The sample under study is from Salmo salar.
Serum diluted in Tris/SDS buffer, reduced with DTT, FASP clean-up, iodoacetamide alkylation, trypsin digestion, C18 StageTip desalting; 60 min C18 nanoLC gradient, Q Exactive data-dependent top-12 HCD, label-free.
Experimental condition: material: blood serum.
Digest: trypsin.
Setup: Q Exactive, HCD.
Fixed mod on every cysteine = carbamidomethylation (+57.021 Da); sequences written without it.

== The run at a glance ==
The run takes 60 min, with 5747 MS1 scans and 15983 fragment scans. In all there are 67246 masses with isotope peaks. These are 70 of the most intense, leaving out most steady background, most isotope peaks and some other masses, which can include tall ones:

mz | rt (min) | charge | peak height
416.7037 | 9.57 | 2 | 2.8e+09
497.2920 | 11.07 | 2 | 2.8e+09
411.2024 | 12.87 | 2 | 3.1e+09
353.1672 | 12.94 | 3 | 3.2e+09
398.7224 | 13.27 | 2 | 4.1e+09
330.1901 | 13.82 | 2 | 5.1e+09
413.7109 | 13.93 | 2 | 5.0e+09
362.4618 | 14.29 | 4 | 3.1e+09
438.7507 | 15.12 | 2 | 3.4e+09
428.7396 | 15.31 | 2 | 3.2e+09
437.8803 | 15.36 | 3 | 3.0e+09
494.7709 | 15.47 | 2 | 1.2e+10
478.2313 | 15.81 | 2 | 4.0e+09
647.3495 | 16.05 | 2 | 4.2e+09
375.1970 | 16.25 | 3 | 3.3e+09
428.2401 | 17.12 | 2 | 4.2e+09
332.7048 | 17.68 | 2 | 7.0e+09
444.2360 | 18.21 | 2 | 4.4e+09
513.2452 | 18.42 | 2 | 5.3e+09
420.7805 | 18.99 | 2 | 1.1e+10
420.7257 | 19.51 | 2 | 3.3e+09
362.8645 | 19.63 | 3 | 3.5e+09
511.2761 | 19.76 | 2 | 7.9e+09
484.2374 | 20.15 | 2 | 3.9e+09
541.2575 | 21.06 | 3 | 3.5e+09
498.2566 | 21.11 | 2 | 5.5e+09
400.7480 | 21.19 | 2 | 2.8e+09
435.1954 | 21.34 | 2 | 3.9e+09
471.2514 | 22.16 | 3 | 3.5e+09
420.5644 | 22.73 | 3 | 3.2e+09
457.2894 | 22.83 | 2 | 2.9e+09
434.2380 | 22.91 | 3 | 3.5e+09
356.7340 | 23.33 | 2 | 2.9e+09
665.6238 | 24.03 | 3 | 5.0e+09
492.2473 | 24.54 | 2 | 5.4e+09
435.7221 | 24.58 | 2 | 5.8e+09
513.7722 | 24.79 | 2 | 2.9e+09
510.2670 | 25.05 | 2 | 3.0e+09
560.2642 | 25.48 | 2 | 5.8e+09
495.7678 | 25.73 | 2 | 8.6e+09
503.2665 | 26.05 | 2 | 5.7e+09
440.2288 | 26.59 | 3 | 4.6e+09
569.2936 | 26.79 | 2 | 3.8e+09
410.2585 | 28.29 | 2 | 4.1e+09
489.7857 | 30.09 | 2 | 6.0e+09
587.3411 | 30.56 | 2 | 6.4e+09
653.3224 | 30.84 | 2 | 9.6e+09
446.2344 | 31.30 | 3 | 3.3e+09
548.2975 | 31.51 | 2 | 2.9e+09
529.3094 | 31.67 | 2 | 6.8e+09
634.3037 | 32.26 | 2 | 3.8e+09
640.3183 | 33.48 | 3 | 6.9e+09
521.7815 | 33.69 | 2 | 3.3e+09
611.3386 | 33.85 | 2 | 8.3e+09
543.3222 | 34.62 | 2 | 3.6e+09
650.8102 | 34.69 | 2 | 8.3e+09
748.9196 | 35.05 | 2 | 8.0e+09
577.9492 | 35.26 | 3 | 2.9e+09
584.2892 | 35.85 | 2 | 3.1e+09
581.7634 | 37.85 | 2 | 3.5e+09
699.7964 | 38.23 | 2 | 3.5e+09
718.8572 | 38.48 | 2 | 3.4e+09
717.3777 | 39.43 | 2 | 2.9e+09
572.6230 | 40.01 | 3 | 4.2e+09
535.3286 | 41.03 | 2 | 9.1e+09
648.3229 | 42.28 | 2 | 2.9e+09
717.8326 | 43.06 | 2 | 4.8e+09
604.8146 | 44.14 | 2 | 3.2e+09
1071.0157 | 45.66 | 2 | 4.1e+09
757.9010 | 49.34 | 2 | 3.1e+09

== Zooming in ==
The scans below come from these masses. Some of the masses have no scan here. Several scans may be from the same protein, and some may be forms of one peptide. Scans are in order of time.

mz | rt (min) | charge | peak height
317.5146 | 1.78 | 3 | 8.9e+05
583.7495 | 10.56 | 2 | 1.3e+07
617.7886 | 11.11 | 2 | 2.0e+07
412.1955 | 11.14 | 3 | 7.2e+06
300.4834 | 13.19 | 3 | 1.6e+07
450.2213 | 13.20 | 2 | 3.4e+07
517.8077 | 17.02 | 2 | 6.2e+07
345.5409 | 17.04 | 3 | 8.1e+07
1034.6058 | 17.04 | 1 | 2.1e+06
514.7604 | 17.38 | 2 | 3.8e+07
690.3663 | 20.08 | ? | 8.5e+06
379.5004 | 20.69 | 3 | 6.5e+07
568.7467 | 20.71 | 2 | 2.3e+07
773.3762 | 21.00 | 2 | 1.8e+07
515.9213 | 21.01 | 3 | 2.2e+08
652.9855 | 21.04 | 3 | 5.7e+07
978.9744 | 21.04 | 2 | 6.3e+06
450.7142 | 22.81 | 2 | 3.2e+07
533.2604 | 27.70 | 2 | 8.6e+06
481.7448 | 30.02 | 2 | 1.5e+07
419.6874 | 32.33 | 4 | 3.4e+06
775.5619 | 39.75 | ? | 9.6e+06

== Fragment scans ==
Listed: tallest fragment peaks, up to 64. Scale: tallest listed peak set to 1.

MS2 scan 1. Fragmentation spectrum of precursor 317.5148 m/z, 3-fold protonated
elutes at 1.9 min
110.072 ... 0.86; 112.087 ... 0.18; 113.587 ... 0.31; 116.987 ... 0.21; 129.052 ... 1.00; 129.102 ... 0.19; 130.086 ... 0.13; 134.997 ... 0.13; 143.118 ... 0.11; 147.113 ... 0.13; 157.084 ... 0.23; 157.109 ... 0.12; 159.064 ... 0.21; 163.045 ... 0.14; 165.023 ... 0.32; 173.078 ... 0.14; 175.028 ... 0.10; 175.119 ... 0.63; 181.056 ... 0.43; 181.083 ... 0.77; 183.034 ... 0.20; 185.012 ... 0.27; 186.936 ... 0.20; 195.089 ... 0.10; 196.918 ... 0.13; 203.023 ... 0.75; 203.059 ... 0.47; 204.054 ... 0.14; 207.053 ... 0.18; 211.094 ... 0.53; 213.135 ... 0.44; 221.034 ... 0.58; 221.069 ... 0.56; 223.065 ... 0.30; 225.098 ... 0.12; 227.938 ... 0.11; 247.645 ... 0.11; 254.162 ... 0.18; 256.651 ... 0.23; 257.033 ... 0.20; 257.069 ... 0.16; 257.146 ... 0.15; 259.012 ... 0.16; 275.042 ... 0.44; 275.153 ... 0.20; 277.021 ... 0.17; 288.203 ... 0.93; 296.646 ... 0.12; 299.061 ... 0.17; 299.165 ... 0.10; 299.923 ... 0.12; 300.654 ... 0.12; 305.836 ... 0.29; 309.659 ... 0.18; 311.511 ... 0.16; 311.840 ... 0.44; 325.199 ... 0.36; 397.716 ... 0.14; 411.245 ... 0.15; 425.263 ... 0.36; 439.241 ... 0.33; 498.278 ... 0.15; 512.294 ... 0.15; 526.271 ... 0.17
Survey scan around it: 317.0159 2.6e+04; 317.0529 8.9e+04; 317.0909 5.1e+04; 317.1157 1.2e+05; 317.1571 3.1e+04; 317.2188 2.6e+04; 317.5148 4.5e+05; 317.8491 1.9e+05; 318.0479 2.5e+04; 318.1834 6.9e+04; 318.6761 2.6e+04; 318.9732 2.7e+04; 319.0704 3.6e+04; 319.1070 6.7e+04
Hits:
* RPANSHLR - 99%
Matched peaks:
- 175.119: y1 +R
- 288.203: y2 +L
- 425.263: y3 +H
- 213.135: y3++
- 512.294: y4 +S
- 256.651: y4++
- 397.716: y7++ +PAN
- 254.162: b2 +RP
- 325.199: b3 +A
- 439.241: b4 +N
- 526.271: b5 +S
- 157.109: y1-H2O
- 247.645: y4-H2O++
- 411.245: a4
- 498.278: a5
- 311.511: prec-H2O+++
- 311.840: prec-NH3+++
- 110.072: imm. H
- 112.087: imm. R-NH3

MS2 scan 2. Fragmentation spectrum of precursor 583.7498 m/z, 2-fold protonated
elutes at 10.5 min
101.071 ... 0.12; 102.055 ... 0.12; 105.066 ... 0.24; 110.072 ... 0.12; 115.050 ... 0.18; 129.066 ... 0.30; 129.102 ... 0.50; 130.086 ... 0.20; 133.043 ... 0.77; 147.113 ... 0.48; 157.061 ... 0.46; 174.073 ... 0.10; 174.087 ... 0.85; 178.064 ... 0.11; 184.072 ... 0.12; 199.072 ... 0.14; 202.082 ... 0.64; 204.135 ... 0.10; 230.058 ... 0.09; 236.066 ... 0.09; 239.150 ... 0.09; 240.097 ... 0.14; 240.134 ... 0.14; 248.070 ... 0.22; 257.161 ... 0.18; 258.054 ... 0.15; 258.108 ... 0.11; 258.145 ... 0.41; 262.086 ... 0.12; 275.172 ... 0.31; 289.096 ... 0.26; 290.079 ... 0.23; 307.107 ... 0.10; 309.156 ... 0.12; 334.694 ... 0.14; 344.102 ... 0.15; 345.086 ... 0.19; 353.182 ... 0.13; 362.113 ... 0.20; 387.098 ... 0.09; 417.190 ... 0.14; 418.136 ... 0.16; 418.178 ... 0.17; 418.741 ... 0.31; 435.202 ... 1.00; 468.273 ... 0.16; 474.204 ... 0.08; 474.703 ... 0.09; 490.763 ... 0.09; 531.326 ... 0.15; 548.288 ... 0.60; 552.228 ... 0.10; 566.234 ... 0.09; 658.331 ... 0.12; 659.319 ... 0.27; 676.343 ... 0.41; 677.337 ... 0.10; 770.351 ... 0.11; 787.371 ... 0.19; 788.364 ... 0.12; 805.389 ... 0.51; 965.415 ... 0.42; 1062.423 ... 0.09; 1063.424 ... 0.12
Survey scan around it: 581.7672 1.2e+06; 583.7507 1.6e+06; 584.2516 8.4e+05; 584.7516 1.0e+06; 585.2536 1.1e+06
Hits:
* NSCEQLCQK - 99%
Matched peaks:
- 147.113: y1 +K
- 275.172: y2 +Q
- 435.202: y3 +C
- 548.288: y4 +L
- 676.343: y5 +Q
- 805.389: y6 +E
- 965.415: y7 +C
- 202.082: b2 +NS
- 362.113: b3 +C
- 129.102: y1-H2O
- 130.086: y1-NH3
- 257.161: y2-H2O
- 258.145: y2-NH3
- 417.190: y3-H2O
- 418.178: y3-NH3
- 659.319: y5-NH3
- 787.371: y6-H2O
- 788.364: y6-NH3
- 474.204: y7-H2O++
- 474.703: y7-NH3++
- 184.072: b2-H2O
- 344.102: b3-H2O
- 345.086: b3-NH3
- 174.087: a2
- 230.058: internal SC-H2O
- 240.097: internal EQ-H2O
- 248.070: internal SC
- 258.108: internal EQ
- 262.086: internal CE-CO
- 289.096: internal CQ
- 290.079: internal CE
- 101.071: imm. Q
- 102.055: imm. E
- 133.043: imm. C(cam)

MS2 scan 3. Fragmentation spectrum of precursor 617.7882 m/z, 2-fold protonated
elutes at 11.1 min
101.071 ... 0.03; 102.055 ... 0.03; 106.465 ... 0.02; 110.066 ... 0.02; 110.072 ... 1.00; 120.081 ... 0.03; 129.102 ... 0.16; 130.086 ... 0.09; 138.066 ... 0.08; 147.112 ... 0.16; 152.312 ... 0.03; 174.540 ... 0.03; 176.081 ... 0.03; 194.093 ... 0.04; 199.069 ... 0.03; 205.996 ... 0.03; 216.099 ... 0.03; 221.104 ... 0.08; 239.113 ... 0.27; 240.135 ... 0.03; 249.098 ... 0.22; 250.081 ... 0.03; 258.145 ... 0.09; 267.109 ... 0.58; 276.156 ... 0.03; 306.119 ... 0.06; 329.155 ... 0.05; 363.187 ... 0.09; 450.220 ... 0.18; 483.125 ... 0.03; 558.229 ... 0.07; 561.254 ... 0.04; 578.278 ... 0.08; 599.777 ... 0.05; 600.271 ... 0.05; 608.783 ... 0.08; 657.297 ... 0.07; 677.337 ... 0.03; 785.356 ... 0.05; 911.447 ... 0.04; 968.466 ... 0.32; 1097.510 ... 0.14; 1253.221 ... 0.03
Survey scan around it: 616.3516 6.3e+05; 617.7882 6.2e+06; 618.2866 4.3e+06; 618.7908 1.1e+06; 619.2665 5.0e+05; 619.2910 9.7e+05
Hits:
* HEGSFVQSSEK - 99%
Matched peaks:
- 147.112: y1 +K
- 276.156: y2 +E
- 363.187: y3 +S
- 450.220: y4 +S
- 578.278: y5 +Q
- 911.447: y8 +SFV
- 968.466: y9 +G
- 1097.510: y10 +E
- 267.109: b2 +HE
- 558.229: b5 +GSF
- 657.297: b6 +V
- 329.155: b6++
- 785.356: b7 +Q
- 129.102: y1-H2O
- 130.086: y1-NH3
- 258.145: y2-H2O
- 561.254: y5-NH3
- 249.098: b2-H2O
- 306.119: b3-H2O
- 239.113: a2
- 608.783: prec-H2O++
- 216.099: internal QS
- 101.071: imm. Q
- 102.055: imm. E
- 110.072: imm. H
- 120.081: imm. F

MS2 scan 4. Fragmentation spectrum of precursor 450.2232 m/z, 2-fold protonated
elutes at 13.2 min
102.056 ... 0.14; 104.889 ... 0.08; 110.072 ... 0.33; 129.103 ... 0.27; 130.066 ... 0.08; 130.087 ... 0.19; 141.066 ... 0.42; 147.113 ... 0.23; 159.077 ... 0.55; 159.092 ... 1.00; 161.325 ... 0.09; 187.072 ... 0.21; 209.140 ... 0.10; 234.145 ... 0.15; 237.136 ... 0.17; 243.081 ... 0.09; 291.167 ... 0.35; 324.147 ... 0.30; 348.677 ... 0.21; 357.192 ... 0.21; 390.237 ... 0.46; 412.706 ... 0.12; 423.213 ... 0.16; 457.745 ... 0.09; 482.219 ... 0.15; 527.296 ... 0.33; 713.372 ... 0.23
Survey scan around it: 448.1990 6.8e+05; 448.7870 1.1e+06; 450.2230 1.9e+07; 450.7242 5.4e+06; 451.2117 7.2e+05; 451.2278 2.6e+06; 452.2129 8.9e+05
Hits:
* GEWHVGSK - 99%
Matched peaks:
- 147.113: y1 +K
- 234.145: y2 +S
- 291.167: y3 +G
- 390.237: y4 +V
- 527.296: y5 +H
- 713.372: y6 +W
- 357.192: y6++
- 187.072: b2 +GE
- 129.103: y1-H2O
- 130.087: y1-NH3
- 348.677: y6-NH3++
- 412.706: y7-H2O++
- 159.077: a2
- 209.140: internal HV-CO
- 237.136: internal HV
- 324.147: internal WH
- 423.213: internal WHV
- 102.056: imm. E
- 110.072: imm. H
- 159.092: imm. W

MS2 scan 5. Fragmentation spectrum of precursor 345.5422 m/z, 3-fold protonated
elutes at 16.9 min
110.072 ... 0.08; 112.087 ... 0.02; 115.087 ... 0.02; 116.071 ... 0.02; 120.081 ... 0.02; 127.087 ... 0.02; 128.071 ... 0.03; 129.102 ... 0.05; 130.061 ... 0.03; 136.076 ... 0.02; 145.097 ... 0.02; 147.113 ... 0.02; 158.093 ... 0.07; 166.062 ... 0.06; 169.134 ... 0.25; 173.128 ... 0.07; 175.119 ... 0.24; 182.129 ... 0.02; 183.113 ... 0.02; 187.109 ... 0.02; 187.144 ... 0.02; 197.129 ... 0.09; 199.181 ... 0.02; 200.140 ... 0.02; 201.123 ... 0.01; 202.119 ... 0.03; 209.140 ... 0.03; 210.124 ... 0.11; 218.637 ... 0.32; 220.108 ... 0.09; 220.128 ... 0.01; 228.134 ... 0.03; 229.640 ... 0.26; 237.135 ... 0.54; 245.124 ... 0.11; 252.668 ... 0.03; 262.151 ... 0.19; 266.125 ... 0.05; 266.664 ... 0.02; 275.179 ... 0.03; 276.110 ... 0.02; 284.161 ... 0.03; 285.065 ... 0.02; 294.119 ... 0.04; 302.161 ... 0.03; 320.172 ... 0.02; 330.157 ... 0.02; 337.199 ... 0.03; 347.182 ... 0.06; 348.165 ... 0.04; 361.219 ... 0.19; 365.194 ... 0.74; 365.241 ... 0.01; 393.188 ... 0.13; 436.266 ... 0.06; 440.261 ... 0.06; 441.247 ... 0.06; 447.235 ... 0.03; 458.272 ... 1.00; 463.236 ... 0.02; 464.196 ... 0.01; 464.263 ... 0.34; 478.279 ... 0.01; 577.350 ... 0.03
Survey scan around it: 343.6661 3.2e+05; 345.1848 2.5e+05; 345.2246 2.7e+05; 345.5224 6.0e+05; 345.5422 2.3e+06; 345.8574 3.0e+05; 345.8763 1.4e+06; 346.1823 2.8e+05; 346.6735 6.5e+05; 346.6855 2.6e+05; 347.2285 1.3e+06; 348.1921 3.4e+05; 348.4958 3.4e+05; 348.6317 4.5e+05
Hits:
* VHQVLPVSR - 99%
Matched peaks:
- 175.119: y1 +R
- 262.151: y2 +S
- 361.219: y3 +V
- 458.272: y4 +P
- 229.640: y4++
- 237.135: b2 +VH
- 365.194: b3 +Q
- 464.263: b4 +V
- 577.350: b5 +L
- 158.093: y1-NH3
- 245.124: y2-NH3
- 440.261: y4-H2O
- 441.247: y4-NH3
- 347.182: b3-H2O
- 348.165: b3-NH3
- 447.235: b4-NH3
- 209.140: a2
- 337.199: a3
- 436.266: a4
- 169.134: internal PV-CO
- 187.109: internal VS
- 197.129: internal PV
- 200.140: internal QV-CO
- 228.134: internal QV
- 266.125: internal HQ
- 284.161: internal PVS
- 478.279: internal HQVL
- 110.072: imm. H
- 112.087: imm. R-NH3

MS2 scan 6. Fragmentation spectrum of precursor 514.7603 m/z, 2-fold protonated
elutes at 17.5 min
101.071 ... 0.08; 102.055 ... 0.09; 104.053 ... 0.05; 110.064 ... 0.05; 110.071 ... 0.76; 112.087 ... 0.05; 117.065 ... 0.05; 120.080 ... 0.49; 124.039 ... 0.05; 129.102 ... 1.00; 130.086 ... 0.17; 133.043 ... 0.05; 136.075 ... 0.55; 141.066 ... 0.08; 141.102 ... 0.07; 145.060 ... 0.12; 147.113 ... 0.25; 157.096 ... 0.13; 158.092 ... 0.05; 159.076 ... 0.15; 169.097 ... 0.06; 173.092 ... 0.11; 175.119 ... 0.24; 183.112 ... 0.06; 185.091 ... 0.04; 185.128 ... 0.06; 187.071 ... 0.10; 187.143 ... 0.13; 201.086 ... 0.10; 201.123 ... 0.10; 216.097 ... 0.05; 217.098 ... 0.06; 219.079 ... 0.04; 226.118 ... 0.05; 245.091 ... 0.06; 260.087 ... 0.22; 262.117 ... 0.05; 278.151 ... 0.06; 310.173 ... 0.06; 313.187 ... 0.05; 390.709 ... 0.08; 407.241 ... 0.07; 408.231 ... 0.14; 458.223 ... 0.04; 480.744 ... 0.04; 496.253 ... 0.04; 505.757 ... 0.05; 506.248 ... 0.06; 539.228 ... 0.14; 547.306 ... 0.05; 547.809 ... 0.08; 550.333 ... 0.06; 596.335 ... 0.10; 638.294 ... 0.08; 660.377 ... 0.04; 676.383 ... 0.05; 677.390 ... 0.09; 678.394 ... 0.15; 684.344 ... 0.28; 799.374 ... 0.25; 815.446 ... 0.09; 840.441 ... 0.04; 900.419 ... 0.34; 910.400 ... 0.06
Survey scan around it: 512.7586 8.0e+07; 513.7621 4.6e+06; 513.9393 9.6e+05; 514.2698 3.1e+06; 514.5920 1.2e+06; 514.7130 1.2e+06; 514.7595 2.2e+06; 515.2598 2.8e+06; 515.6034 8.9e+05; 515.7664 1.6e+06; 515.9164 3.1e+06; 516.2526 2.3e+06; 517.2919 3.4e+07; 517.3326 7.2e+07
Hits:
* KTDSQFFR - 99%
Matched peaks:
- 175.119: y1 +R
- 684.344: y5
- 799.374: y6 +D
- 900.419: y7 +T
- 158.092: y1-NH3
- 505.757: prec-H2O++
- 506.248: prec-NH3++
- 101.071: imm. Q
- 112.087: imm. R-NH3
- 120.080: imm. F

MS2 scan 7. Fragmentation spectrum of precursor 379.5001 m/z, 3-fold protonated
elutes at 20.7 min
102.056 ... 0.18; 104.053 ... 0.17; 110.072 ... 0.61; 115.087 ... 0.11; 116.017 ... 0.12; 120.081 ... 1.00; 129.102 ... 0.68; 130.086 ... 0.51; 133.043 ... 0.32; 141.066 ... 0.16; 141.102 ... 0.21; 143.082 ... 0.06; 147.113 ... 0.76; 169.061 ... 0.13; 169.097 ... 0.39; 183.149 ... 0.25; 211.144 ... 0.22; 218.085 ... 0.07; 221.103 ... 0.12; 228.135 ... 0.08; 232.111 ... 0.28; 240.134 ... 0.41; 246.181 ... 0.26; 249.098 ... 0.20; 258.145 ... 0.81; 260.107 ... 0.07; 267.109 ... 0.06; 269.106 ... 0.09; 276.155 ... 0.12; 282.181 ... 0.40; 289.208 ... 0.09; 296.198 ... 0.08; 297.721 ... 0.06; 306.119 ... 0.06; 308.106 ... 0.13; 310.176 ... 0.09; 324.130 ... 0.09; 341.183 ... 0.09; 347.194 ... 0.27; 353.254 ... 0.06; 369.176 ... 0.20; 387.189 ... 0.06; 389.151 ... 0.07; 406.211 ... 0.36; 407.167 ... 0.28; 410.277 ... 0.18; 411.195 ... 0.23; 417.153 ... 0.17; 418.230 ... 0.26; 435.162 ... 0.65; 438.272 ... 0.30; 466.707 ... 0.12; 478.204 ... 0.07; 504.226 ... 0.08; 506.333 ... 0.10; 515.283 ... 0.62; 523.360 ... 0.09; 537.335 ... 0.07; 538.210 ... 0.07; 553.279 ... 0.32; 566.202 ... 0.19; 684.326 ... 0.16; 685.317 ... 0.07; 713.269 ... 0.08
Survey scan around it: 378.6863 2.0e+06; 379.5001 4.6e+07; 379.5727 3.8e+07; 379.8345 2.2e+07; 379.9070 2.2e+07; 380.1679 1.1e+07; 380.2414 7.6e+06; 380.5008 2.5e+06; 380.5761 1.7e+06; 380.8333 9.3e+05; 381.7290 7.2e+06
Hits:
* EGEHMFCVK - 99%
Matched peaks:
- 147.113: y1 +K
- 246.181: y2 +V
- 406.211: y3 +C
- 553.279: y4 +F
- 684.326: y5 +M
- 411.195: y6++ +H
- 504.226: y8++ +GE
- 129.102: y1-H2O
- 130.086: y1-NH3
- 466.707: y7-H2O++
- 169.061: b2-H2O
- 435.162: b4-H2O
- 218.085: b4-H2O++
- 566.202: b5-H2O
- 713.269: b6-H2O
- 102.056: a1
- 232.111: internal CV-CO
- 249.098: internal EH-H2O
- 260.107: internal CV
- 267.109: internal EH
- 269.106: internal HM
- 306.119: internal GEH-H2O
- 308.106: internal FC
- 324.130: internal GEH
- 104.053: imm. M
- 110.072: imm. H
- 120.081: imm. F
- 133.043: imm. C(cam)

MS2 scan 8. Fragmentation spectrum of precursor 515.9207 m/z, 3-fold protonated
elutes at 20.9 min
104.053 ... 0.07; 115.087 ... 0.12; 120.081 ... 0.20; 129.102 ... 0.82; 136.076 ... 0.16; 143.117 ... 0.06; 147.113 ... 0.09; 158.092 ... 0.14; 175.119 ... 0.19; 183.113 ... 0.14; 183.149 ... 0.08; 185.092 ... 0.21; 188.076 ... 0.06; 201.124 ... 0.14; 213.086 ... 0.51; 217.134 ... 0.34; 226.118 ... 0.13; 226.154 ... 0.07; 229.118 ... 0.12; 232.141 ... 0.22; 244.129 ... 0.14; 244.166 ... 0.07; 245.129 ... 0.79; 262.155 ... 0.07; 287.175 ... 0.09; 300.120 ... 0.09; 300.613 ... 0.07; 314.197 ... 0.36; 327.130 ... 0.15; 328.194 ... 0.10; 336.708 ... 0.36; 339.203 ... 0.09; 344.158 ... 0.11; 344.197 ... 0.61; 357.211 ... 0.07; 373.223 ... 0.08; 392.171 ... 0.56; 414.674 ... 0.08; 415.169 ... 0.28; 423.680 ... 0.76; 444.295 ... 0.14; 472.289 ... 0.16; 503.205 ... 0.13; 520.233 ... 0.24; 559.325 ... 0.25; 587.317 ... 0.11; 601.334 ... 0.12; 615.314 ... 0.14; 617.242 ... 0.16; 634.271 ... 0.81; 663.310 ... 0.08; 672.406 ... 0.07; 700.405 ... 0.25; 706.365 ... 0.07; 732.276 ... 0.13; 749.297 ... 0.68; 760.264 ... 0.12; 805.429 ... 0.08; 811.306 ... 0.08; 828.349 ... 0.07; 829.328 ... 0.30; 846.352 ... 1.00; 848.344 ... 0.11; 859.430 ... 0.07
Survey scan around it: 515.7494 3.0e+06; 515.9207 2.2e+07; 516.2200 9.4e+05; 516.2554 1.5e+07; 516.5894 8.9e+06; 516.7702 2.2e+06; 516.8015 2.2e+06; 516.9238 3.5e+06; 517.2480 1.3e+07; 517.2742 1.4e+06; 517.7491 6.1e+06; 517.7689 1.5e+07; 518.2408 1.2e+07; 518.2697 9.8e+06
Hits:
* IDKPFVPDNQCGR - 99%
Matched peaks:
- 175.119: y1 +R
- 232.141: y2 +G
- 392.171: y3 +C
- 520.233: y4 +Q
- 634.271: y5 +N
- 749.297: y6 +D
- 846.352: y7 +P
- 423.680: y7++
- 229.118: b2 +ID
- 357.211: b3 +K
- 601.334: b5 +PF
- 700.405: b6 +V
- 158.092: y1-NH3
- 188.076: y3-NH3++
- 503.205: y4-NH3
- 617.242: y5-NH3
- 732.276: y6-NH3
- 828.349: y7-H2O
- 829.328: y7-NH3
- 414.674: y7-H2O++
- 415.169: y7-NH3++
- 339.203: b3-H2O
- 201.124: a2
- 672.406: a6
- 185.092: internal PD-CO
- 213.086: internal PD
- 217.134: internal PF-CO
- 226.154: internal KP
- 244.129: internal DK
- 245.129: internal PF
- 327.130: internal PDN
- 344.197: internal PFV
- 373.223: internal KPF
- 472.289: internal KPFV
- 120.081: imm. F

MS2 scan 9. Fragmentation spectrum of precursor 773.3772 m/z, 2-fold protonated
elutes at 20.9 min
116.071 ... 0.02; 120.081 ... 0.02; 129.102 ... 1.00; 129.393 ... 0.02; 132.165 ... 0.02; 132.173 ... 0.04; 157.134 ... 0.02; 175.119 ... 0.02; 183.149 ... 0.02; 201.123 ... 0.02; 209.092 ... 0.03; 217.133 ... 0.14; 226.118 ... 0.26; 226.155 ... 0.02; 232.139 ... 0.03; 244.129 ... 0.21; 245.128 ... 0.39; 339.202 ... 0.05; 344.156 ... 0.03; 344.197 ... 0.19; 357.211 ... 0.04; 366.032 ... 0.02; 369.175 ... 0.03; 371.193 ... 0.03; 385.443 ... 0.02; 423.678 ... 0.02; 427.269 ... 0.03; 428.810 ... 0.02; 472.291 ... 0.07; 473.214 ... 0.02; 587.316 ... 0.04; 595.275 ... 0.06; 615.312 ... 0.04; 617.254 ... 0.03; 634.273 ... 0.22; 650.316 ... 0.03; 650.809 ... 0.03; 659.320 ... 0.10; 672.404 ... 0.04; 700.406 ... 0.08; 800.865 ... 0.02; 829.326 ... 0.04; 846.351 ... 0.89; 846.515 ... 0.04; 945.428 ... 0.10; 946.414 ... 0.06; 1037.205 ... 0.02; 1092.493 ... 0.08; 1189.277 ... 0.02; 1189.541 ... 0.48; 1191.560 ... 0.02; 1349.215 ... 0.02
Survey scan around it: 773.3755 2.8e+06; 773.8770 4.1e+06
Same neutral mass as scan 8, at another charge and at about the same time. Shared peaks include scan 8's b3, b6, y1, y2, y5, y7 and y7++.
Hits:
* IDKPFVPDNQCGR - 99%
Matched peaks:
- 175.119: y1 +R
- 232.139: y2 +G
- 634.273: y5 +NQC
- 846.351: y7 +PD
- 423.678: y7++
- 945.428: y8 +V
- 473.214: y8++
- 1092.493: y9 +F
- 1189.541: y10 +P
- 595.275: y10++
- 659.320: y11++ +K
- 357.211: b3 +IDK
- 700.406: b6 +PFV
- 617.254: y5-NH3
- 829.326: y7-NH3
- 650.316: y11-H2O++
- 650.809: y11-NH3++
- 339.202: b3-H2O
- 201.123: a2
- 672.404: a6
- 217.133: internal PF-CO
- 226.155: internal KP
- 244.129: internal DK
- 245.128: internal PF
- 344.197: internal PFV
- 472.291: internal KPFV
- 120.081: imm. F

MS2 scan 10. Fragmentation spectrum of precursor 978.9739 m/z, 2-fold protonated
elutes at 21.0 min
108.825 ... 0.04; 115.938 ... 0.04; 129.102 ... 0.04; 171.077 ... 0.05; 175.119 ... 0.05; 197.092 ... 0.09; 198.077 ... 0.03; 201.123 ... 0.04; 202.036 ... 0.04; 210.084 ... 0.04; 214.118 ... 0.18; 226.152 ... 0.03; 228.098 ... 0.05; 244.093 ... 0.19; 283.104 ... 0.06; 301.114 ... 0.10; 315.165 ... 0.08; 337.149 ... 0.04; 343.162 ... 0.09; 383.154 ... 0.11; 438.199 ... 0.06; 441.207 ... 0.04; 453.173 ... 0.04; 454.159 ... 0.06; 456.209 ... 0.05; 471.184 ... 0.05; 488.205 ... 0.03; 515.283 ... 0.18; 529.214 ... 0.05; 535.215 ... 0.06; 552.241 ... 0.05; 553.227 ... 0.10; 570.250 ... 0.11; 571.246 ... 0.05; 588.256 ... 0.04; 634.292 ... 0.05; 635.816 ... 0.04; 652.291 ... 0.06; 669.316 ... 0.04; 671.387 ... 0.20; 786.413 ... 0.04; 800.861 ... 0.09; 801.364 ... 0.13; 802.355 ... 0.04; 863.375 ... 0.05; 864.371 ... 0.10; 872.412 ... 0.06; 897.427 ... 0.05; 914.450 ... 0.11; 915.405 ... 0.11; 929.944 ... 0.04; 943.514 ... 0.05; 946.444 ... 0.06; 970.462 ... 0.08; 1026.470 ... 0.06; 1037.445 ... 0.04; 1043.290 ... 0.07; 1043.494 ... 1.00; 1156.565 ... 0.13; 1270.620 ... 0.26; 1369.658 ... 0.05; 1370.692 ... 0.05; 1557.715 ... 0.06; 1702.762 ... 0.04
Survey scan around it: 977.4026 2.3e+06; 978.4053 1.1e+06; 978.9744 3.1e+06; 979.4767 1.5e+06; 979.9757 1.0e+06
Hits:
* VNEGSTVNLPCDRPPSSK - 99%
Matched peaks:
- 515.283: y5
- 671.387: y6 +R
- 786.413: y7 +D
- 946.444: y8 +C
- 1043.494: y9 +P
- 1156.565: y10 +L
- 1270.620: y11 +N
- 635.816: y11++
- 872.412: y16++
- 214.118: b2 +VN
- 343.162: b3 +E
- 588.256: b6 +GST
- 801.364: b8 +VN
- 914.450: b9 +L
- 129.102: y1-H2O
- 1026.470: y9-NH3
- 197.092: b2-NH3
- 383.154: b4-NH3
- 570.250: b6-H2O
- 571.246: b6-NH3
- 669.316: b7-H2O
- 897.427: b9-NH3
- 315.165: a3
- 970.462: prec-NH3++
- 201.123: internal TV
- 244.093: internal NE
- 283.104: internal NEG-H2O
- 301.114: internal NEG

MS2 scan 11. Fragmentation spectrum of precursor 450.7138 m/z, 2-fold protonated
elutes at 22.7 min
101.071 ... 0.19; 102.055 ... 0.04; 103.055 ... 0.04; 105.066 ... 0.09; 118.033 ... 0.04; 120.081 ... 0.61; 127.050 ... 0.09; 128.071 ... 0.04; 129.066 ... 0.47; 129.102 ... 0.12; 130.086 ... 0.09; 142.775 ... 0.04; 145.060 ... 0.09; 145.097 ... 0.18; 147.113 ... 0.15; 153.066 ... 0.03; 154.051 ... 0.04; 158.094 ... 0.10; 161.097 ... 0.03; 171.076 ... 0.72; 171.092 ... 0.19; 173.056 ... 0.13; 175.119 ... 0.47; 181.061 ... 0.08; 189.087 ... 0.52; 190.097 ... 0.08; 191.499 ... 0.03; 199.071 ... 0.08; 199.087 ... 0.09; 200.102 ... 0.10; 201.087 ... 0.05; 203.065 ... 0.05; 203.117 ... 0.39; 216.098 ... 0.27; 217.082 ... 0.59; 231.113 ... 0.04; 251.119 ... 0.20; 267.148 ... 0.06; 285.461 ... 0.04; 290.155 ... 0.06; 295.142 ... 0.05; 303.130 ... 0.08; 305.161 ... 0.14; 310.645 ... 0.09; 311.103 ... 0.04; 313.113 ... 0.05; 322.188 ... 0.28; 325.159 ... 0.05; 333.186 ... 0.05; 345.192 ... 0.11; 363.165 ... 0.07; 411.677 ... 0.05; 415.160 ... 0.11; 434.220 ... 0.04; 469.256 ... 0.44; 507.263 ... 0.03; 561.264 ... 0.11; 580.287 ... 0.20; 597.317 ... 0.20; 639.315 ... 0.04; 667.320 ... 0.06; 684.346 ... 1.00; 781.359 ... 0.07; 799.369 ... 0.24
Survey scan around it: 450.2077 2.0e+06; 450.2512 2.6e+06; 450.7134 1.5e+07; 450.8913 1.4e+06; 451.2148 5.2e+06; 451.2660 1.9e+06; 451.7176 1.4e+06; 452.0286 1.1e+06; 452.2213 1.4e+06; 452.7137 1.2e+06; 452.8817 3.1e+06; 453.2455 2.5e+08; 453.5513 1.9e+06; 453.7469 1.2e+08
Against scan 6, the neutral mass is about 128.09 Da lighter. The peaks in common include scan 6's y1, y5 and y6.
Hits:
* TDSQFFR - 99%
Matched peaks:
- 175.119: y1 +R
- 322.188: y2 +F
- 469.256: y3 +F
- 597.317: y4 +Q
- 684.346: y5 +S
- 799.369: y6 +D
- 217.082: b2 +TD
- 158.094: y1-NH3
- 305.161: y2-NH3
- 580.287: y4-NH3
- 667.320: y5-NH3
- 781.359: y6-H2O
- 199.071: b2-H2O
- 189.087: a2
- 203.065: internal DS
- 216.098: internal SQ
- 267.148: internal FF-CO
- 295.142: internal FF
- 363.165: internal SQF
- 101.071: imm. Q
- 120.081: imm. F

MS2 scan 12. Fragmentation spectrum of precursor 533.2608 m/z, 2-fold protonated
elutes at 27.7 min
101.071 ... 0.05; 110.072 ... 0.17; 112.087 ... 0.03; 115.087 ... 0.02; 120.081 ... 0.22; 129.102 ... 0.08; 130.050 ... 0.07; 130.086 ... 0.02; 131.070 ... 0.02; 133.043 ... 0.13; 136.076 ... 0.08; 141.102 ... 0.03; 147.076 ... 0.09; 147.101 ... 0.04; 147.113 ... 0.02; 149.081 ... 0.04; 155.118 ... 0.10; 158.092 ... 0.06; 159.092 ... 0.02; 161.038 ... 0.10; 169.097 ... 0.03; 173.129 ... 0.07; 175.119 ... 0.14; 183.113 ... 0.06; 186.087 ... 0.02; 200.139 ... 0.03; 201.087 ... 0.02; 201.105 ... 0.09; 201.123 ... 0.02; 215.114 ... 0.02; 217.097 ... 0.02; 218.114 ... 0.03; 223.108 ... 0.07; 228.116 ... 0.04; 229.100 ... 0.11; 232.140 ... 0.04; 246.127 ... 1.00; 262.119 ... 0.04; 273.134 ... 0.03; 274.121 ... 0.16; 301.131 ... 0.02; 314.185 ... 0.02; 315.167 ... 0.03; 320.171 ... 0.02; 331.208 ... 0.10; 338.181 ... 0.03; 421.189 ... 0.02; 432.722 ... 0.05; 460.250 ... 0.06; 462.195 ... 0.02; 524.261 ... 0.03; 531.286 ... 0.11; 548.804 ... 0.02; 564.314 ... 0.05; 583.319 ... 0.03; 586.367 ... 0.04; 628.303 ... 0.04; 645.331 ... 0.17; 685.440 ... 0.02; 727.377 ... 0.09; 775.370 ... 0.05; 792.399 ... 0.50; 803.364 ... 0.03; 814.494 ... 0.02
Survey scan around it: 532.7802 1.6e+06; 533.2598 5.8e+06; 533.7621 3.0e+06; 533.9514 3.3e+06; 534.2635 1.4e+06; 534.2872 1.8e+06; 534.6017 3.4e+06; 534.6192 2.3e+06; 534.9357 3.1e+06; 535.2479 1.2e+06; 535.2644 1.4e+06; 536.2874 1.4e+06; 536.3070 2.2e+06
Hits:
* CIFNAEVGR - 99%
Matched peaks:
- 175.119: y1 +R
- 232.140: y2 +G
- 331.208: y3 +V
- 460.250: y4 +E
- 531.286: y5 +A
- 645.331: y6 +N
- 792.399: y7 +F
- 274.121: b2 +CI
- 421.189: b3 +F
- 158.092: y1-NH3
- 215.114: y2-NH3
- 314.185: y3-NH3
- 628.303: y6-NH3
- 775.370: y7-NH3
- 133.043: a1
- 246.127: a2
- 186.087: internal NA
- 201.087: internal AE
- 262.119: internal FN
- 462.195: internal FNAE
- 112.087: imm. R-NH3
- 120.081: imm. F

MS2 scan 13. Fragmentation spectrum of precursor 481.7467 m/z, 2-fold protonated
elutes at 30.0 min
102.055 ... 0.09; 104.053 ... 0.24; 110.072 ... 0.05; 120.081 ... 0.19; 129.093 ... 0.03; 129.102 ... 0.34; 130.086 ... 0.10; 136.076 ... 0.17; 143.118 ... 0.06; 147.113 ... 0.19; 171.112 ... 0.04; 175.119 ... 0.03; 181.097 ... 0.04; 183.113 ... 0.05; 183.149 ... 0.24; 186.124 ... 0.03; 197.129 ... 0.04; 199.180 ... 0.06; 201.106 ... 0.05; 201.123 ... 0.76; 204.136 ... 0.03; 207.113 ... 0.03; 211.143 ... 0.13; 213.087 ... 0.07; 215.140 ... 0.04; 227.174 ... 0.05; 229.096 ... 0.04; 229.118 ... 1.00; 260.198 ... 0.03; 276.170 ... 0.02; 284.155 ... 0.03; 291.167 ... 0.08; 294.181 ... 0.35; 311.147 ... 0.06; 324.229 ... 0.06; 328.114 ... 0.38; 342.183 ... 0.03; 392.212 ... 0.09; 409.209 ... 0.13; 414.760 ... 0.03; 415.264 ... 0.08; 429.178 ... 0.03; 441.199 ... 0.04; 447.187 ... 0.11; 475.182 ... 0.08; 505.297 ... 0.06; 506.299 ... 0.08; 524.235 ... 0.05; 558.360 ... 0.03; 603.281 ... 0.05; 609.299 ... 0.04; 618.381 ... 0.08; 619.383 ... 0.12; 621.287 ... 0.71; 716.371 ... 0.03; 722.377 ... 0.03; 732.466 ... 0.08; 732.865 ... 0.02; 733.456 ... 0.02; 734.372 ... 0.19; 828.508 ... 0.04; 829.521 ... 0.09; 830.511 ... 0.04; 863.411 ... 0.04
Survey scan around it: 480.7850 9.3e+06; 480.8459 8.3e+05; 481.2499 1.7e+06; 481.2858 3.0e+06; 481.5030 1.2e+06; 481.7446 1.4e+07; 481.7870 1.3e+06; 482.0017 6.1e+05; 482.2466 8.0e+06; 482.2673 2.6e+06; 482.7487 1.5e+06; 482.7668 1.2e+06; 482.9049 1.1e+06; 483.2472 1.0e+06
Hits:
* VEIPDDFK - 99%
Matched peaks:
- 147.113: y1 +K
- 294.181: y2 +F
- 409.209: y3 +D
- 524.235: y4 +D
- 621.287: y5 +P
- 311.147: y5++
- 734.372: y6 +I
- 863.411: y7 +E
- 229.118: b2 +VE
- 129.102: y1-H2O
- 130.086: y1-NH3
- 276.170: y2-H2O
- 603.281: y5-H2O
- 201.123: a2
- 183.149: internal IP-CO
- 211.143: internal IP
- 213.087: internal PD
- 328.114: internal PDD
- 441.199: internal IPDD
- 475.182: internal PDDF
- 102.055: imm. E
- 120.081: imm. F
Looks chimeric with: MPIILTSGK (2+, m/z 480.28): y2 204.136, y3 291.167, b3 342.183, y4 392.212, y5 505.297, y6 618.381

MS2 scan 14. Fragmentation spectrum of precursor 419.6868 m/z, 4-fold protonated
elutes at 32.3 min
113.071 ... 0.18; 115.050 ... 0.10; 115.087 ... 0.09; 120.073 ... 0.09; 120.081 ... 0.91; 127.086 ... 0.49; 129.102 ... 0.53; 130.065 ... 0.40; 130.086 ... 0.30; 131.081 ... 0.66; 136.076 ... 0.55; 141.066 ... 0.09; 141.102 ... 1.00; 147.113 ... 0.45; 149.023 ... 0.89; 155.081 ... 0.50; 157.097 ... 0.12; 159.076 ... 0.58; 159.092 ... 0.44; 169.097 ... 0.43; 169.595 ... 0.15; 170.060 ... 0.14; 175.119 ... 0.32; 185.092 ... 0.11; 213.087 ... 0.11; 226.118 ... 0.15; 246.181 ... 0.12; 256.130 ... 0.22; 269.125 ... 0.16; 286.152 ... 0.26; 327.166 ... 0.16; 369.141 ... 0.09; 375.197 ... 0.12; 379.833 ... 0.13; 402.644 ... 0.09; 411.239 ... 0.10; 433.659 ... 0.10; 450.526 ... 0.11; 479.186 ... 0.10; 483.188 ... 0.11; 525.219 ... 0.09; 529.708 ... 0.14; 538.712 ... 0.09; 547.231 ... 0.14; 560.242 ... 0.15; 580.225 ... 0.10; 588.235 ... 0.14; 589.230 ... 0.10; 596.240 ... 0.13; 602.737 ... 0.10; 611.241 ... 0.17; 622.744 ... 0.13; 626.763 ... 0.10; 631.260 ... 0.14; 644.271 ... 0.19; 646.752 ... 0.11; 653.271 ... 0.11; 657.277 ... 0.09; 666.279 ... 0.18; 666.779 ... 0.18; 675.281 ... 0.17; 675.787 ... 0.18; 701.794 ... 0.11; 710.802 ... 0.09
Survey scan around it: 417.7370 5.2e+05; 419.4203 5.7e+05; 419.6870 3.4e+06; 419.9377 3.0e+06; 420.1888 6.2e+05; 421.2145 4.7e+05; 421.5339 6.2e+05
Hits:
* TGPAPDSTTYTNWVK plus a calcium ion in place of two protons (+37.947 Da), site not determined - 40%
Matched peaks:
- 147.113: y1 +K
- 246.181: y2 +V
- 626.763: y10++
- 675.281: y11++ +P
- 710.802: y12++ +A
- 159.076: b2 +TG
- 256.130: b3 +P
- 327.166: b4 +A
- 129.102: y1-H2O
- 130.086: y1-NH3
- 666.279: y11-H2O++
- 666.779: y11-NH3++
- 701.794: y12-H2O++
- 141.066: b2-H2O
- 131.081: a2
- 226.118: internal GPA
- 136.076: imm. Y
- 159.092: imm. W
- 675.787: y11++ 13C

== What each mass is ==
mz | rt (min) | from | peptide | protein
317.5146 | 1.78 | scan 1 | RPANSHLR | CO6
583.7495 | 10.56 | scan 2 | NSCEQLCQK | CO6
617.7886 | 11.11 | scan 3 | HEGSFVQSSEK | CO6
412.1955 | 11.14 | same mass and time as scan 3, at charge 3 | HEGSFVQSSEK | CO6
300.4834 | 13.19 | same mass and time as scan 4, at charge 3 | GEWHVGSK | CO6
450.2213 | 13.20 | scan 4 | GEWHVGSK | CO6
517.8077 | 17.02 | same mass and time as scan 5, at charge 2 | VHQVLPVSR | CO6
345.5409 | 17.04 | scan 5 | VHQVLPVSR | CO6
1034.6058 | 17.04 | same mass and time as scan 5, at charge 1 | VHQVLPVSR | CO6
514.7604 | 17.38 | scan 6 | KTDSQFFR | CO6
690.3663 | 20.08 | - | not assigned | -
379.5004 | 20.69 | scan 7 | EGEHMFCVK | CO6
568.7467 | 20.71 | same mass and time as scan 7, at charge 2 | EGEHMFCVK | CO6
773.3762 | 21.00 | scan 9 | IDKPFVPDNQCGR | CO6
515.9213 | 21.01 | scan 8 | IDKPFVPDNQCGR | CO6
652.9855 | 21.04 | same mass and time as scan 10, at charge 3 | VNEGSTVNLPCDRPPSSK | a variant or close relative of Plasma protease C1 inhibitor (A0A1S3RGH0)
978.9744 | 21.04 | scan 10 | VNEGSTVNLPCDRPPSSK | a variant or close relative of Plasma protease C1 inhibitor (A0A1S3RGH0)
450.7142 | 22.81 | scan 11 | TDSQFFR | CO6
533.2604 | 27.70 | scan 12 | CIFNAEVGR | CO6
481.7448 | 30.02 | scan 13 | VEIPDDFK | CO6
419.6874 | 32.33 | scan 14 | TGPAPDSTTYTNWVK plus a calcium ion in place of two protons (+37.947 Da), site not determined (only a guess) | CO6, if the peptide is right
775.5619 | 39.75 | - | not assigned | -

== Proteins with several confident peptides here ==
- Scans 1, 2, 3, 4, 5, 6, 7, 8, 9, 11, 12 and 13: 11 peptides of Complement component C6 (CO6, C0H9G0). These scans cover residues 60-68, 244-251, 312-328, 433-443, 653-660, 769-789, 806-814 and 895-903 of its 940 residues. Scan 14 may belong here too.